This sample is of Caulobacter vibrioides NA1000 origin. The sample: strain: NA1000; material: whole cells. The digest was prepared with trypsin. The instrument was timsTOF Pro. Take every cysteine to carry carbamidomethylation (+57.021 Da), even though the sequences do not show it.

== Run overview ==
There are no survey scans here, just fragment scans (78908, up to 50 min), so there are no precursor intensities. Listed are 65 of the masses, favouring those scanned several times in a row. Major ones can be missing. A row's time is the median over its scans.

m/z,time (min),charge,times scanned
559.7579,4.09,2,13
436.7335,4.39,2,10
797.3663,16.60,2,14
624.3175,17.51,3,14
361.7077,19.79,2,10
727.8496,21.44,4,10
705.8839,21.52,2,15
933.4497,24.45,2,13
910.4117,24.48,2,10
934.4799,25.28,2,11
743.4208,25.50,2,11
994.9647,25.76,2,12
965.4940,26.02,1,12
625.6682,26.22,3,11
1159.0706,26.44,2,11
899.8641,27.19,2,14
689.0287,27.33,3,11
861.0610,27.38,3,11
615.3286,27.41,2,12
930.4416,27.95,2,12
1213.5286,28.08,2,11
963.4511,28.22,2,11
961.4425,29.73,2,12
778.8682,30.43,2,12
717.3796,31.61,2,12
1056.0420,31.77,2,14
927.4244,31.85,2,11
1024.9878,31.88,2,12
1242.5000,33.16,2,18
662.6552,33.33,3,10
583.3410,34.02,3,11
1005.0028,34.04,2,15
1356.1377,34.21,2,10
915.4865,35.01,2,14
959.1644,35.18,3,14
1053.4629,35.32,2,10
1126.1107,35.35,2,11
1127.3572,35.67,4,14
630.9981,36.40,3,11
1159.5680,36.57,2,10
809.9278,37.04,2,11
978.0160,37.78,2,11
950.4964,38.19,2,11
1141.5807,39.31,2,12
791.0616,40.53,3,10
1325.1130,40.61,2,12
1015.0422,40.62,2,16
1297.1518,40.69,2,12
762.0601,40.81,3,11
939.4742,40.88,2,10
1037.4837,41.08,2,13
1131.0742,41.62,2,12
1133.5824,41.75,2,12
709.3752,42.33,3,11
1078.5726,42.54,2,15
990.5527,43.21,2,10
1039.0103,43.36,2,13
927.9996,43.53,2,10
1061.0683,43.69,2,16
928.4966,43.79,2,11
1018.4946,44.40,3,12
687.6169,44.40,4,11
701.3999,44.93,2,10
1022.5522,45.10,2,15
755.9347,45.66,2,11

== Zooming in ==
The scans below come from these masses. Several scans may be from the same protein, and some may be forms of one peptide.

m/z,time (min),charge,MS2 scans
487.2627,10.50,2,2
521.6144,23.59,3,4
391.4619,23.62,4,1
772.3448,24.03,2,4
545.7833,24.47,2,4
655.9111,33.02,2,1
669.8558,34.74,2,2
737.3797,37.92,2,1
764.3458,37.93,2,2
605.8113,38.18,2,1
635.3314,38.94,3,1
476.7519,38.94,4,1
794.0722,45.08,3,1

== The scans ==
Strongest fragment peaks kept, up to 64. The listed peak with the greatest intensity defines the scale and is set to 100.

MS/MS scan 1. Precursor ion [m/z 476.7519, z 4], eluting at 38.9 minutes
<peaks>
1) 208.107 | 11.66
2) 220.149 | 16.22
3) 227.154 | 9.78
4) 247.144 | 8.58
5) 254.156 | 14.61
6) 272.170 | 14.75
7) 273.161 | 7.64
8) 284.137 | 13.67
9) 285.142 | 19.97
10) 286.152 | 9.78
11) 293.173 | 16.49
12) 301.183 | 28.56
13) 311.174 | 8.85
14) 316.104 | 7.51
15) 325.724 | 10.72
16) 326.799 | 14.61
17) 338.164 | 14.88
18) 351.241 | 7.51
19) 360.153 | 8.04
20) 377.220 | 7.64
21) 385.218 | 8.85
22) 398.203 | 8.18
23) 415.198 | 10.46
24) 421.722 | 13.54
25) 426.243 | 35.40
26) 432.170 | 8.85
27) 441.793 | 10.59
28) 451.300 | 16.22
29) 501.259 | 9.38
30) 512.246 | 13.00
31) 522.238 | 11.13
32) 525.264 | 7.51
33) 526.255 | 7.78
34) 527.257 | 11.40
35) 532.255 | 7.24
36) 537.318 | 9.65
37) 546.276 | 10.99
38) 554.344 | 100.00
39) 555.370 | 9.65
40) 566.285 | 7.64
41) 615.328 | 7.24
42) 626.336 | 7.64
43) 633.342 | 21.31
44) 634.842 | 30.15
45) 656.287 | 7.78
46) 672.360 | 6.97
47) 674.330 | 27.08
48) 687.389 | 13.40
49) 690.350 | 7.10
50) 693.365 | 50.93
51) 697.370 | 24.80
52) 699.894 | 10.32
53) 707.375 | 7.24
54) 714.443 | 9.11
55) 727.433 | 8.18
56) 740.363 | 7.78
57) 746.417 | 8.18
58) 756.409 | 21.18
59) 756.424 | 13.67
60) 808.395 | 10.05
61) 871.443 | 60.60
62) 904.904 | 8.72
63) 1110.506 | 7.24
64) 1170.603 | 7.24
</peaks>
Candidate: VFFDKPWIDAMPRPGK
Probability: 90%
Protein: Oligoendopeptidase F (CCNA_03422, A0A0H3CEW3)
Labelled peaks:
247.144 b2
301.183 y3
415.198 int WID
512.246 int PWID
527.257 int DKPW
537.318 y5-NH3
554.344 y5
566.285 b9-NH3++
756.424 y7
871.443 y8
1170.603 y10

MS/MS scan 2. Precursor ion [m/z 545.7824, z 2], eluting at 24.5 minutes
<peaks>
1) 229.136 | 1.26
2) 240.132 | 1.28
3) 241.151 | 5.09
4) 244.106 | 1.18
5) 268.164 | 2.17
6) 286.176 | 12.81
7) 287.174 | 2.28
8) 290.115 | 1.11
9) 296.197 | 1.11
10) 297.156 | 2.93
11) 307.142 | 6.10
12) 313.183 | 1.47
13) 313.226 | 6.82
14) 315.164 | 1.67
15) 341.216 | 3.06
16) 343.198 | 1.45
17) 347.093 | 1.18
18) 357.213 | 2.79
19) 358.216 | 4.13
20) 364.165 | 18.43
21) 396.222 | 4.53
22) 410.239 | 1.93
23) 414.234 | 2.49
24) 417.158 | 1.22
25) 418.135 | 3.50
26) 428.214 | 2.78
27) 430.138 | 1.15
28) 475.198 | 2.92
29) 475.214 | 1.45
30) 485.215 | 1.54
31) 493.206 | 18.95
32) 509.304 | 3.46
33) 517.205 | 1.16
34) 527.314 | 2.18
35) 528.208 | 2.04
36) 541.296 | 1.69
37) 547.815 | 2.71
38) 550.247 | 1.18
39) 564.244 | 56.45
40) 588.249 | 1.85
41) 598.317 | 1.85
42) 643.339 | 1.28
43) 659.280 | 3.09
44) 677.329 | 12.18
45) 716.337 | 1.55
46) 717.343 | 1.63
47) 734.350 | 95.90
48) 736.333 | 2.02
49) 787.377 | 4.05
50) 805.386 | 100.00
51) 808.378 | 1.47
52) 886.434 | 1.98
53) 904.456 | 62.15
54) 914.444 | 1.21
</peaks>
Candidate: SVVAGIAEGCK
Probability: 99%
Protein: Phosphoribosylformylglycinamidine cyclo-ligase (purM, A0A0H3C924)
Labelled peaks:
268.164 b3-H2O
286.176 b3
290.115 y2-NH3
307.142 y2
341.216 int VAGI
357.213 b4
364.165 y3
396.222 b5-H2O
414.234 b5
475.198 y4-H2O
493.206 y4
509.304 b6-H2O
527.314 b6
564.244 y5
677.329 y6
716.337 y7-H2O
734.350 y7
787.377 y8-H2O
805.386 y8
904.456 y9

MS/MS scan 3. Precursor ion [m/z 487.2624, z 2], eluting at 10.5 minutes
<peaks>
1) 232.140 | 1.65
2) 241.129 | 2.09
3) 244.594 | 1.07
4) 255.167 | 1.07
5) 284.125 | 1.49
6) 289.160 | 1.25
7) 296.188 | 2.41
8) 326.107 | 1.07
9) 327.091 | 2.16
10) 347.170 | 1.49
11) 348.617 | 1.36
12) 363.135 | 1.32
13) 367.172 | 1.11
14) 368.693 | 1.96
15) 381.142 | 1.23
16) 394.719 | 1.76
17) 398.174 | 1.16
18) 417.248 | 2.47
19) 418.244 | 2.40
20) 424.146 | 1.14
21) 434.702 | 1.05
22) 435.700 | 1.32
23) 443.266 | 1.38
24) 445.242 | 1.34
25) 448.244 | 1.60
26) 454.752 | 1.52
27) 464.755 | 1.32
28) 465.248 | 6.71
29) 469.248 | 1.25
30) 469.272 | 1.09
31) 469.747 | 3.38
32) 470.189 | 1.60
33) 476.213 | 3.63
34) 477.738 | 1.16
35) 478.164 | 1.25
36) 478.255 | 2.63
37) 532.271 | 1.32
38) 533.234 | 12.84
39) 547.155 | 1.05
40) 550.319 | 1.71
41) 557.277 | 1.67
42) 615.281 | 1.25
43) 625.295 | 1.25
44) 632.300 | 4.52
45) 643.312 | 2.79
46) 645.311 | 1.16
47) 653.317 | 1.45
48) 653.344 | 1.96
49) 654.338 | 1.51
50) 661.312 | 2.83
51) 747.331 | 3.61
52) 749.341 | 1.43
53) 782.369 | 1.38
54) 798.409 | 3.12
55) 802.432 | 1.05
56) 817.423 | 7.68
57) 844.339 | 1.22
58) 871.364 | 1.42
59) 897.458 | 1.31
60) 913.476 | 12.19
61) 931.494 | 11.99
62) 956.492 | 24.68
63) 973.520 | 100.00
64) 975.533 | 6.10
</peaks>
Candidate: RREDLER
Probability: 90%
Protein: Oligoendopeptidase F (CCNA_03422, A0A0H3CEW3)
Labelled peaks:
417.248 y3
478.255 precursor-H2O++
532.271 y4
557.277 b4
661.312 y5
973.520 precursor

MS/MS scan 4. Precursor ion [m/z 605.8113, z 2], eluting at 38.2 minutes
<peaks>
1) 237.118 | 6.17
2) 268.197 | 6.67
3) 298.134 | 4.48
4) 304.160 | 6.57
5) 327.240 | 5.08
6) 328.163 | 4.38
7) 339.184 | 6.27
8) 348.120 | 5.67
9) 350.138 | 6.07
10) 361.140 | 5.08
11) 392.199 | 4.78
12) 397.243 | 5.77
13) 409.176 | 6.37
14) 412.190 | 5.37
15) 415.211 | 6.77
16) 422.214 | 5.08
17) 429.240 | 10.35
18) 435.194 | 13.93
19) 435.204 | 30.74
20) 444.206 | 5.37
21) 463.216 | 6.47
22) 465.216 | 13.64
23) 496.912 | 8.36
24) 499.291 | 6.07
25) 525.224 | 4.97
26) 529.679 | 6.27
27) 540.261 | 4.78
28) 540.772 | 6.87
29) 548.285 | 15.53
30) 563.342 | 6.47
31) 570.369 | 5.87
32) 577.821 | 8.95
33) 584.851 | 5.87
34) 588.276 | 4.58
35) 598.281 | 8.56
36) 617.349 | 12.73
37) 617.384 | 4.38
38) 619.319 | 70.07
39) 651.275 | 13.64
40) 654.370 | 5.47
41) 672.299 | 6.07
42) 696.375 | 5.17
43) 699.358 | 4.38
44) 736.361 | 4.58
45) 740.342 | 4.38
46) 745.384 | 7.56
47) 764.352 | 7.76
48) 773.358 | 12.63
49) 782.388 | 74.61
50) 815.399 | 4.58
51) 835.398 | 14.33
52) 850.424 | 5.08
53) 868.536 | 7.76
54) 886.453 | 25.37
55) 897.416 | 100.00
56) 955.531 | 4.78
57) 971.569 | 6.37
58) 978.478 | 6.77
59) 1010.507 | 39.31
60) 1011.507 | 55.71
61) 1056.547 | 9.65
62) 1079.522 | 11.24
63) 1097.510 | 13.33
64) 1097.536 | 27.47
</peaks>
Candidate: ISLDYAIMER
Probability: 99%
Protein: mannose-1-phosphate guanylyltransferase (CCNA_03733, A0A0H3CDV9)
Labelled peaks:
304.160 y2
350.138 int DYA
429.240 b4
435.204 y3
540.261 y9-H2O++
548.285 y4
619.319 y5
782.388 y6
897.416 y7
1010.507 y8
1079.522 y9-H2O
1097.536 y9

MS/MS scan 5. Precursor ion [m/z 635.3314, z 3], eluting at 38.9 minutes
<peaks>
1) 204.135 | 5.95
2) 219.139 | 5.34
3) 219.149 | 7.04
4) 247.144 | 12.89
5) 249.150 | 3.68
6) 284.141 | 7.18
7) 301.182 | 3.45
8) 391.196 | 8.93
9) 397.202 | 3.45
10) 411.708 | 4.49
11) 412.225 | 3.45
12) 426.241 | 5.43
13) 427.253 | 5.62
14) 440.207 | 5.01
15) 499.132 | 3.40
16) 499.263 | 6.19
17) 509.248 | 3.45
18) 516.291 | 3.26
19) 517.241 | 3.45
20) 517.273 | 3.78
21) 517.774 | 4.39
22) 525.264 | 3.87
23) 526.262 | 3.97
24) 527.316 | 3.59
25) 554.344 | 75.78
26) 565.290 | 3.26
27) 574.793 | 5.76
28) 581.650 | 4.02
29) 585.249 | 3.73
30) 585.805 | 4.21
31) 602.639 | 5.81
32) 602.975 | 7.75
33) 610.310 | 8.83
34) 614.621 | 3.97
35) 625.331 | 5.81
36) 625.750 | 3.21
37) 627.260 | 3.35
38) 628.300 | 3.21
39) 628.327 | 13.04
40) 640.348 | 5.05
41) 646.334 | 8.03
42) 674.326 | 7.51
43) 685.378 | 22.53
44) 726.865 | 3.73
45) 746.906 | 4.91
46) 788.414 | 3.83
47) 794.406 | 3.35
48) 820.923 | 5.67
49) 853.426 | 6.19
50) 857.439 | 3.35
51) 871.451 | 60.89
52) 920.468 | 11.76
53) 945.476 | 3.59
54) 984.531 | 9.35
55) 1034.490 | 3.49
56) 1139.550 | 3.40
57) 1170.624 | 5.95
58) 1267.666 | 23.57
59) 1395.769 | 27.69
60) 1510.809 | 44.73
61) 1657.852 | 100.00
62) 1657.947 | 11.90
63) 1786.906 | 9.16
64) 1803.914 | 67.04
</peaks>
Same neutral mass as scan 1, in a different charge state and at about the same time. Recurring here: that scan's b2, y3, y5, y8 and y10.
Candidate: VFFDKPWIDAMPRPGK
Probability: 99%
Protein: Oligoendopeptidase F (CCNA_03422, A0A0H3CEW3)
Labelled peaks:
204.135 y2
219.149 a2
247.144 b2
284.141 int PW
301.182 y3
391.196 int FDK
509.248 b4
517.273 b8++
517.774 b8++ isotope
554.344 y5
574.793 b9++
585.805 y10++
610.310 b10++
625.331 y11-H2O++
685.378 y6
820.923 y14-NH3++
853.426 y8-H2O
871.451 y8
920.468 b7
984.531 y9
1170.624 y10
1267.666 y11
1395.769 y12
1510.809 y13
1657.852 y14
1786.906 y15-H2O

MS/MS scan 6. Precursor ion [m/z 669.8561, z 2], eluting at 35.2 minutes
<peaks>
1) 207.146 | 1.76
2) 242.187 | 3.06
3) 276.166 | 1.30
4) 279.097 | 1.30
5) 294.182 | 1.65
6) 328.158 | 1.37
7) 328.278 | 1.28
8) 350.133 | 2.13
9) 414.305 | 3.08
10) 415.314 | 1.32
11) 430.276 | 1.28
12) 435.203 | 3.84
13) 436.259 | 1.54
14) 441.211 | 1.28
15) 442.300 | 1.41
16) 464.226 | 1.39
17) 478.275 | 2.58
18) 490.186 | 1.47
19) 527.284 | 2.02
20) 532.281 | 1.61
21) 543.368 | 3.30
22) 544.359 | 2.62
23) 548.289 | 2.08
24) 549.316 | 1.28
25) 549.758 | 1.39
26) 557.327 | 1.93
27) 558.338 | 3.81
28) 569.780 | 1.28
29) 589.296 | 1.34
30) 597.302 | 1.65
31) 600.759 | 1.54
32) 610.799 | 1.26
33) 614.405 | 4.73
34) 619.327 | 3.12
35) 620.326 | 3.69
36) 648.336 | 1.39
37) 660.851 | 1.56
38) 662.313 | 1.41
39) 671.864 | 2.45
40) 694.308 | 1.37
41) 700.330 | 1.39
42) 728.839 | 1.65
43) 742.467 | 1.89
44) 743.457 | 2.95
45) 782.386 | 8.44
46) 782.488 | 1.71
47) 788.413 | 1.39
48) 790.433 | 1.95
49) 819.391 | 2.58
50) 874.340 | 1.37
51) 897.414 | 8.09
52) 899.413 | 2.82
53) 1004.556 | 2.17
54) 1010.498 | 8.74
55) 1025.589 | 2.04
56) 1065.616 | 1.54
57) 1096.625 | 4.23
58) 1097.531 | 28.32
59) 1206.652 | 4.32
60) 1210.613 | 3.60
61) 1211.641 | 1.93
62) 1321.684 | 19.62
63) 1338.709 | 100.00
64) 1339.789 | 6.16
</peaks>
Compared with scan 4, the neutral mass is about 128.09 Da heavier. Shared peaks include scan 4's y3, y4, y5, y6, y7, y8 and y9. Moved by the same mass: that scan's b4 to 557.327 (b5 here).
Candidate: KISLDYAIMER
Probability: 99%
Protein: mannose-1-phosphate guanylyltransferase (CCNA_03733, A0A0H3CDV9)
Labelled peaks:
242.187 b2
350.133 int DYA
414.305 a4
435.203 y3
442.300 b4
548.289 y4
557.327 b5
597.302 y10-NH3++
619.327 y5
660.851 precursor-H2O++
782.386 y6
897.414 y7
1010.498 y8
1097.531 y9
1210.613 y10
1338.709 precursor

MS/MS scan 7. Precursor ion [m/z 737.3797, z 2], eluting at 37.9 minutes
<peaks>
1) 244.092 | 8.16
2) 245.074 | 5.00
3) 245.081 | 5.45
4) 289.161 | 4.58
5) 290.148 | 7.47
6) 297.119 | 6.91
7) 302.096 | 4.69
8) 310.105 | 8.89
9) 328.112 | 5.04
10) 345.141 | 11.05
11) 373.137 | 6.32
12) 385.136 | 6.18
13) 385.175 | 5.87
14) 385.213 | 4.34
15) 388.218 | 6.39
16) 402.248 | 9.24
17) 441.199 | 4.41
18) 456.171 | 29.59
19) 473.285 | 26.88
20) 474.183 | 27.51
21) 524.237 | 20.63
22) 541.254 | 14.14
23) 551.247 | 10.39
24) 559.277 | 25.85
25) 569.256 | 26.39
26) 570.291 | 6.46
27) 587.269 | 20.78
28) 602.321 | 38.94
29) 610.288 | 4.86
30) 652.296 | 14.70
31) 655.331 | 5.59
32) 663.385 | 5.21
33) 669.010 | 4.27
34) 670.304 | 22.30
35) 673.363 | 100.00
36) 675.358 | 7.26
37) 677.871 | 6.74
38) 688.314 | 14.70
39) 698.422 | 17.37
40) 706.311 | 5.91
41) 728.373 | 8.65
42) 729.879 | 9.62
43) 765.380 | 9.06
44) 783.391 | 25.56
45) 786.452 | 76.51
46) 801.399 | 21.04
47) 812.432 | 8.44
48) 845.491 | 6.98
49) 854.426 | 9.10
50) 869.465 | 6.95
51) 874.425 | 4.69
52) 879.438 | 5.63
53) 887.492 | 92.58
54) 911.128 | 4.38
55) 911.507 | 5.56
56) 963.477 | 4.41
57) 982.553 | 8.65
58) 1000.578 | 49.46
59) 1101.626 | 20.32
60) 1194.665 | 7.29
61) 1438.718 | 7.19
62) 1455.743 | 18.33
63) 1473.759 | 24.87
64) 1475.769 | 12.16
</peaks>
Candidate: AGDETLTLAEALNR
Probability: 99%
Protein: Oligoendopeptidase F (CCNA_03422, A0A0H3CEW3)
Labelled peaks:
244.092 b3
289.161 y2
302.096 int GDE
345.141 a4
373.137 b4
385.213 y3-NH3
402.248 y3
456.171 b5-H2O
473.285 y4
474.183 b5
569.256 b6-H2O
587.269 b6
602.321 y5
670.304 b7-H2O
673.363 y6
688.314 b7
728.373 precursor-H2O++
783.391 b8-H2O
786.452 y7
801.399 b8
854.426 b9-H2O
887.492 y8
1000.578 y9
1101.626 y10
1473.759 precursor
Likely interfering peptide: AFAEGQLAPHSADWDENKHFPVDVLR [z=4] - b3 290.148, y6 698.422, y7 845.491, y8 982.553

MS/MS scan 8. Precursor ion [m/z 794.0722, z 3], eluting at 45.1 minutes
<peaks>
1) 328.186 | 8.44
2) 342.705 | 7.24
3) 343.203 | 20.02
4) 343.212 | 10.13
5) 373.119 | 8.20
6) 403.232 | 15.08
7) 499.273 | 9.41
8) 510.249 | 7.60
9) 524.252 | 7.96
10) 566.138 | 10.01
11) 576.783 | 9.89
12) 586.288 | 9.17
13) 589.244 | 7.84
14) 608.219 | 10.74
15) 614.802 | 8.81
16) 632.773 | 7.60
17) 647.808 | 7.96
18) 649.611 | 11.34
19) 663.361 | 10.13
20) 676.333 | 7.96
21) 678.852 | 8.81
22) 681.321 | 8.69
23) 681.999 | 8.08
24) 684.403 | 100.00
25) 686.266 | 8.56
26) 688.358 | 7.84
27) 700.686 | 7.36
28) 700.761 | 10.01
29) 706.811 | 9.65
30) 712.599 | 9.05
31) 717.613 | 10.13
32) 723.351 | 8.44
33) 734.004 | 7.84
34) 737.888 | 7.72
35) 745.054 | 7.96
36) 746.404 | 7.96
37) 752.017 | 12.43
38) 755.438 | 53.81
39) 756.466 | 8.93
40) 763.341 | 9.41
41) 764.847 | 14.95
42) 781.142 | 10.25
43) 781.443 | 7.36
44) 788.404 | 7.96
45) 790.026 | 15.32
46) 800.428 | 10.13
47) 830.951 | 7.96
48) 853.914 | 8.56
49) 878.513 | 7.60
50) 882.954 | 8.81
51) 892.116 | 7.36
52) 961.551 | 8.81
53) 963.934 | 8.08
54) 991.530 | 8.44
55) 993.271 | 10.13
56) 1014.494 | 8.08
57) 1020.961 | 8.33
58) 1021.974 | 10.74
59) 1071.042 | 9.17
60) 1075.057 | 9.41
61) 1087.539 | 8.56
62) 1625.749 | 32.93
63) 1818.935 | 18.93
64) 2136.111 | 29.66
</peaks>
Candidate: unidentified

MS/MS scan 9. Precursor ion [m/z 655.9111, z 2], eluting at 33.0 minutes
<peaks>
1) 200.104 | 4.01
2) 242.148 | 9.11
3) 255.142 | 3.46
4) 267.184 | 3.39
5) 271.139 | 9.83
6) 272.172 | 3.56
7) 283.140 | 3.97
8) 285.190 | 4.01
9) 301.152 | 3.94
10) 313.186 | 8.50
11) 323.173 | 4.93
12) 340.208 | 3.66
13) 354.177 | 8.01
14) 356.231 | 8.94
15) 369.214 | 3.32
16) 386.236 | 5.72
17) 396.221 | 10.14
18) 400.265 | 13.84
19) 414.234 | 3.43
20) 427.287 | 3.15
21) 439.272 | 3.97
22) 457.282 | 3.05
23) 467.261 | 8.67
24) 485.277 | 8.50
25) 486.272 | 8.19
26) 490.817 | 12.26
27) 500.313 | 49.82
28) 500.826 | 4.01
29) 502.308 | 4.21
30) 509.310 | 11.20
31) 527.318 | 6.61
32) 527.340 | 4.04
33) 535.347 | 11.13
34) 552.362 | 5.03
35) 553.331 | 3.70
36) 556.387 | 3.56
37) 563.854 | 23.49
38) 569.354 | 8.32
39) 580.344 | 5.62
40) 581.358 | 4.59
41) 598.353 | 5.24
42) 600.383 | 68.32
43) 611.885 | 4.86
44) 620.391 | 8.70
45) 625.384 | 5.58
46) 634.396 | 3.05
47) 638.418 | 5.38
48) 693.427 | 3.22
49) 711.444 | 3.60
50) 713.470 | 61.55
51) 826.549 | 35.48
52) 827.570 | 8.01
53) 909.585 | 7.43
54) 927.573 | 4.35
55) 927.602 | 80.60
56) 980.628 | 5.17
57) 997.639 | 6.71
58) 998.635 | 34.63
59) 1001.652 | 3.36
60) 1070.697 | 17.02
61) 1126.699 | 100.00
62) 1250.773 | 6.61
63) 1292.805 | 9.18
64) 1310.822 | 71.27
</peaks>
Candidate: AIGAATLLVTKPR
Probability: 99%
Protein: mannose-1-phosphate guanylyltransferase (CCNA_03733, A0A0H3CDV9)
Labelled peaks:
200.104 int GAA
242.148 b3
255.142 y2-NH3
272.172 y2
285.190 a4
301.152 int GAAT
313.186 b4
400.265 y3
467.261 b6-H2O
485.277 b6
490.817 y9-H2O++
535.347 y10++
563.854 y11++
580.344 b7-H2O
598.353 b7
600.383 y5
611.885 y12-NH3++
620.391 y12++
693.427 b8-H2O
711.444 b8
713.470 y6
826.549 y7
909.585 y8-H2O
927.602 y8
980.628 y9-H2O
998.635 y9
1126.699 y11
1310.822 precursor

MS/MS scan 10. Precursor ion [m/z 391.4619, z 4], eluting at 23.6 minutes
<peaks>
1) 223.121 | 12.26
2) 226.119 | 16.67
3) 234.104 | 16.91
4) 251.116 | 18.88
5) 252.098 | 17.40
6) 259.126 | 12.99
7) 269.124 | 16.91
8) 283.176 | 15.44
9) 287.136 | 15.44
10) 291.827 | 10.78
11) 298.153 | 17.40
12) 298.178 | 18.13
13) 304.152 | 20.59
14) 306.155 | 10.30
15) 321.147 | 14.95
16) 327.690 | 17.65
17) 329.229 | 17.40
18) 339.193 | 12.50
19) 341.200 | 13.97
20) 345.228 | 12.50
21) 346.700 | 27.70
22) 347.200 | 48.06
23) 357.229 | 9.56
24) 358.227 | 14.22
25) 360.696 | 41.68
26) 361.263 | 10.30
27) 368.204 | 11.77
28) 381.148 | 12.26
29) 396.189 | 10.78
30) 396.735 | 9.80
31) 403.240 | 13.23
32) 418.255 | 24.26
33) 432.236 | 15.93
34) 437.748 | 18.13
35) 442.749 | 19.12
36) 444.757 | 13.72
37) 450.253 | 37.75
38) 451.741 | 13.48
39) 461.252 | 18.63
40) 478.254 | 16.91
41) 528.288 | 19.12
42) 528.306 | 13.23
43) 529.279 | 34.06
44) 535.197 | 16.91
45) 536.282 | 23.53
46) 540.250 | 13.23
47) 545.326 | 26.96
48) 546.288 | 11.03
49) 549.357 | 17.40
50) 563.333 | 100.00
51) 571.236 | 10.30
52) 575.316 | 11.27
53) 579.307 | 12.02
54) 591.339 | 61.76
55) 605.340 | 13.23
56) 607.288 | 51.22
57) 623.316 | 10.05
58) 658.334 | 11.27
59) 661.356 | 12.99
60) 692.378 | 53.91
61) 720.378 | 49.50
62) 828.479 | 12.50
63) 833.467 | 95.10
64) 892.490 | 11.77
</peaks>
Candidate: LSRPHELSPELER
Probability: 90%
Protein: Oligoendopeptidase F (CCNA_03422, A0A0H3CEW3)
Labelled peaks:
287.136 y2-NH3
298.178 int LSP
329.229 a3
357.229 b3
360.696 b6++
451.741 b8-H2O++
478.254 int SRPH
528.288 y4-H2O
546.288 y4
591.339 b5
720.378 b6
833.467 b7

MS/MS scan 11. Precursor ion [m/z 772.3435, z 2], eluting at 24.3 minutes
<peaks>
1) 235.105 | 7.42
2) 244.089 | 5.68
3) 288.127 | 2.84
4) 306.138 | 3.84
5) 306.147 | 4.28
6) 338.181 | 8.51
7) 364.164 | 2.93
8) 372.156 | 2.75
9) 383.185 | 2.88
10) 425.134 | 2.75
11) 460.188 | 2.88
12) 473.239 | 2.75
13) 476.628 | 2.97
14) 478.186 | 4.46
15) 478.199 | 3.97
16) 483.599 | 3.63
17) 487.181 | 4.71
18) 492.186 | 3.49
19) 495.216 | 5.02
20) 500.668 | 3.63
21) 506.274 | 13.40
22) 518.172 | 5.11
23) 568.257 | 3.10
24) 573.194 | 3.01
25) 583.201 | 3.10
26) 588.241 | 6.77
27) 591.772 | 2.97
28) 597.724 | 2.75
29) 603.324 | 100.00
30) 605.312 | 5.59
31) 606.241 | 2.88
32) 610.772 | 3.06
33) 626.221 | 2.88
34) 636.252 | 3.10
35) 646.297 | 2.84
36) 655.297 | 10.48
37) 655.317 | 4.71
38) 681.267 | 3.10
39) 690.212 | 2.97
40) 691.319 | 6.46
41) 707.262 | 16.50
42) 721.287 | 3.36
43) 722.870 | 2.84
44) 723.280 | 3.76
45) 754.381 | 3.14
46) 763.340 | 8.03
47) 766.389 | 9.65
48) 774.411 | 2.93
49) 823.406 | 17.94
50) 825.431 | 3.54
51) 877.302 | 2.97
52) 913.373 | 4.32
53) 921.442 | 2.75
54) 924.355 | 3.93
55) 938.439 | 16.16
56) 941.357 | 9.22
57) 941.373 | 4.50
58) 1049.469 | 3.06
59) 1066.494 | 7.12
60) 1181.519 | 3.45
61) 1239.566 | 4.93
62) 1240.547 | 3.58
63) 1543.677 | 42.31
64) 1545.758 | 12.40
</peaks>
Candidate: HPFVFM[+15.9949]NYMGER
Probability: 60%
Alternatives: other - 40%
Protein: Oligoendopeptidase F (CCNA_03422, A0A0H3CEW3), if the peptide is right
Labelled peaks:
655.297 y5
763.340 precursor-H2O++
1240.547 b10
1543.677 precursor

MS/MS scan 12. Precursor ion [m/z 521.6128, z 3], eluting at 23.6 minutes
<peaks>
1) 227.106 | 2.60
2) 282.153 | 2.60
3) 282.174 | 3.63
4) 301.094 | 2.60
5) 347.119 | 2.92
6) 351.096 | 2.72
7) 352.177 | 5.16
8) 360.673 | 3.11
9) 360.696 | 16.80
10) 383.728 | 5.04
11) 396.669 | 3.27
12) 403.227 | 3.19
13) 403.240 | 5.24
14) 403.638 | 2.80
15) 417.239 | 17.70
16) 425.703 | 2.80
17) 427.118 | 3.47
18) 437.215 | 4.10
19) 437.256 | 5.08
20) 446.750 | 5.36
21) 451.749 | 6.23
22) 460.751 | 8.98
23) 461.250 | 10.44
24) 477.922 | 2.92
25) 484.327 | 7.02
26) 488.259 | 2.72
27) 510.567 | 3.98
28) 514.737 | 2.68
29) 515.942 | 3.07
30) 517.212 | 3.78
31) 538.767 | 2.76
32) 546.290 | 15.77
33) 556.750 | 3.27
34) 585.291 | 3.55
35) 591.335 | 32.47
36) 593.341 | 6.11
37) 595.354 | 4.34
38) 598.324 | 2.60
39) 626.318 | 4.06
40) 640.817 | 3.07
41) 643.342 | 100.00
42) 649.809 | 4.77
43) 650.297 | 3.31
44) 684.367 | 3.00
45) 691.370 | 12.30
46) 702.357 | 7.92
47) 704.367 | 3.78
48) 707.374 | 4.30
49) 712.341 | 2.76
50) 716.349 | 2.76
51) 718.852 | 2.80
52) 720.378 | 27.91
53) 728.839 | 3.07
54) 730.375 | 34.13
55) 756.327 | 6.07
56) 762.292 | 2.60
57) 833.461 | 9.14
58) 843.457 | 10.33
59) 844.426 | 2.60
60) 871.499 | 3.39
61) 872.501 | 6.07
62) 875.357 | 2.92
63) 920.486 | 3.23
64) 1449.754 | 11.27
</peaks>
Same neutral mass as scan 10, in a different charge state and at about the same time. Recurring here: scan 10's b5, b6, b6++, b7 and y4.
Candidate: LSRPHELSPELER
Probability: 99%
Protein: Oligoendopeptidase F (CCNA_03422, A0A0H3CEW3)
Labelled peaks:
352.177 b6-NH3++
360.696 b6++
417.239 y3
437.256 b4-NH3
451.749 b8-H2O++
460.751 b8++
461.250 b8++ isotope
515.942 precursor-NH3+++
546.290 y4
591.335 b5
626.318 y5-NH3
643.342 y5
702.357 b6-H2O
720.378 b6
730.375 y6
833.461 b7
843.457 y7
920.486 b8
1449.754 y12

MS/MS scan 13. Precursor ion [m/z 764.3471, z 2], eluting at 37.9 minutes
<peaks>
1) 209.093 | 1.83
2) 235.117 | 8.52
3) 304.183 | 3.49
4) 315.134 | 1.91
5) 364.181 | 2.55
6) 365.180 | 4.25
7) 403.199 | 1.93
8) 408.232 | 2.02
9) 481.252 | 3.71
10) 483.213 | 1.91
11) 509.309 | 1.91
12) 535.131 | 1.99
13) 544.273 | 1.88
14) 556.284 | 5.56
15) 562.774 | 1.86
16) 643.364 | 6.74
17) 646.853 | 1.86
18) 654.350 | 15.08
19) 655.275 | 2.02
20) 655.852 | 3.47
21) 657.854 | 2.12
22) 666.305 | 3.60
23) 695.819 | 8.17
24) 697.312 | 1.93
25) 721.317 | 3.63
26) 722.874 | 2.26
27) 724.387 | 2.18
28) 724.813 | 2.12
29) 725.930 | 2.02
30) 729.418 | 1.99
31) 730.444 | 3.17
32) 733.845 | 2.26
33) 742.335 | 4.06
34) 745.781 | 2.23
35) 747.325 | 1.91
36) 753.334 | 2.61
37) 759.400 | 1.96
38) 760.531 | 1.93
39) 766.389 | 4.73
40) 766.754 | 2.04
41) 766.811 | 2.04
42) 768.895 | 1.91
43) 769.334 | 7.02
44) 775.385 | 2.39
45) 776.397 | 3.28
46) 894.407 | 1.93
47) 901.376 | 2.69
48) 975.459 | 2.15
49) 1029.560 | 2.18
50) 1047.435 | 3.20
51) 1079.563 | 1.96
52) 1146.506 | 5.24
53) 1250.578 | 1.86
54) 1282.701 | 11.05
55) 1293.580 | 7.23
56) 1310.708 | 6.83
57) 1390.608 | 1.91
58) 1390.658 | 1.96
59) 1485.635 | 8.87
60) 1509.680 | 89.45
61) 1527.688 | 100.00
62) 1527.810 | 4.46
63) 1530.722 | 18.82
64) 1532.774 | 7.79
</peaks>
Candidate: HPFVFMNYMGER
Probability: 90%
Protein: Oligoendopeptidase F (CCNA_03422, A0A0H3CEW3)
Labelled peaks:
235.117 b2
364.181 b3-H2O
481.252 b4
655.275 y5
695.819 y11++
769.334 y6
1047.435 y8
1146.506 y9
1293.580 y10
1390.608 y11
1527.688 precursor

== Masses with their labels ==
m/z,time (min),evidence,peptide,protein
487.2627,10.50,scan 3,RREDLER,Oligoendopeptidase F (A0A0H3CEW3)
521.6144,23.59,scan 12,LSRPHELSPELER,Oligoendopeptidase F (A0A0H3CEW3)
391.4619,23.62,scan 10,LSRPHELSPELER,Oligoendopeptidase F (A0A0H3CEW3)
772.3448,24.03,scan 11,HPFVFM[+15.9949]NYMGER (uncertain),"Oligoendopeptidase F (A0A0H3CEW3), if the peptide is right"
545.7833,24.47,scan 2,SVVAGIAEGCK,purM
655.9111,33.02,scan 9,AIGAATLLVTKPR,mannose-1-phosphate guanylyltransferase (A0A0H3CDV9)
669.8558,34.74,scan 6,KISLDYAIMER,mannose-1-phosphate guanylyltransferase (A0A0H3CDV9)
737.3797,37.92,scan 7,AGDETLTLAEALNR,Oligoendopeptidase F (A0A0H3CEW3)
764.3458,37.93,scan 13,HPFVFMNYMGER,Oligoendopeptidase F (A0A0H3CEW3)
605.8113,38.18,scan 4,ISLDYAIMER,mannose-1-phosphate guanylyltransferase (A0A0H3CDV9)
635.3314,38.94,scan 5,VFFDKPWIDAMPRPGK,Oligoendopeptidase F (A0A0H3CEW3)
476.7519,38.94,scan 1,VFFDKPWIDAMPRPGK,Oligoendopeptidase F (A0A0H3CEW3)
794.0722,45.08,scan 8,no label,-

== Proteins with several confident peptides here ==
- Scans 1, 3, 5, 7, 10, 12 and 13: 5 peptides of Oligoendopeptidase F (CCNA_03422, A0A0H3CEW3). These scans cover residues 151-163, 190-203, 342-357, 371-382 and 538-544 of its 596 residues. Scan 11 may belong here too.
- Scans 4, 6 and 9: 3 peptides of mannose-1-phosphate guanylyltransferase (CCNA_03733, A0A0H3CDV9). These scans cover residues 246-256 and 424-436 of its 436 residues.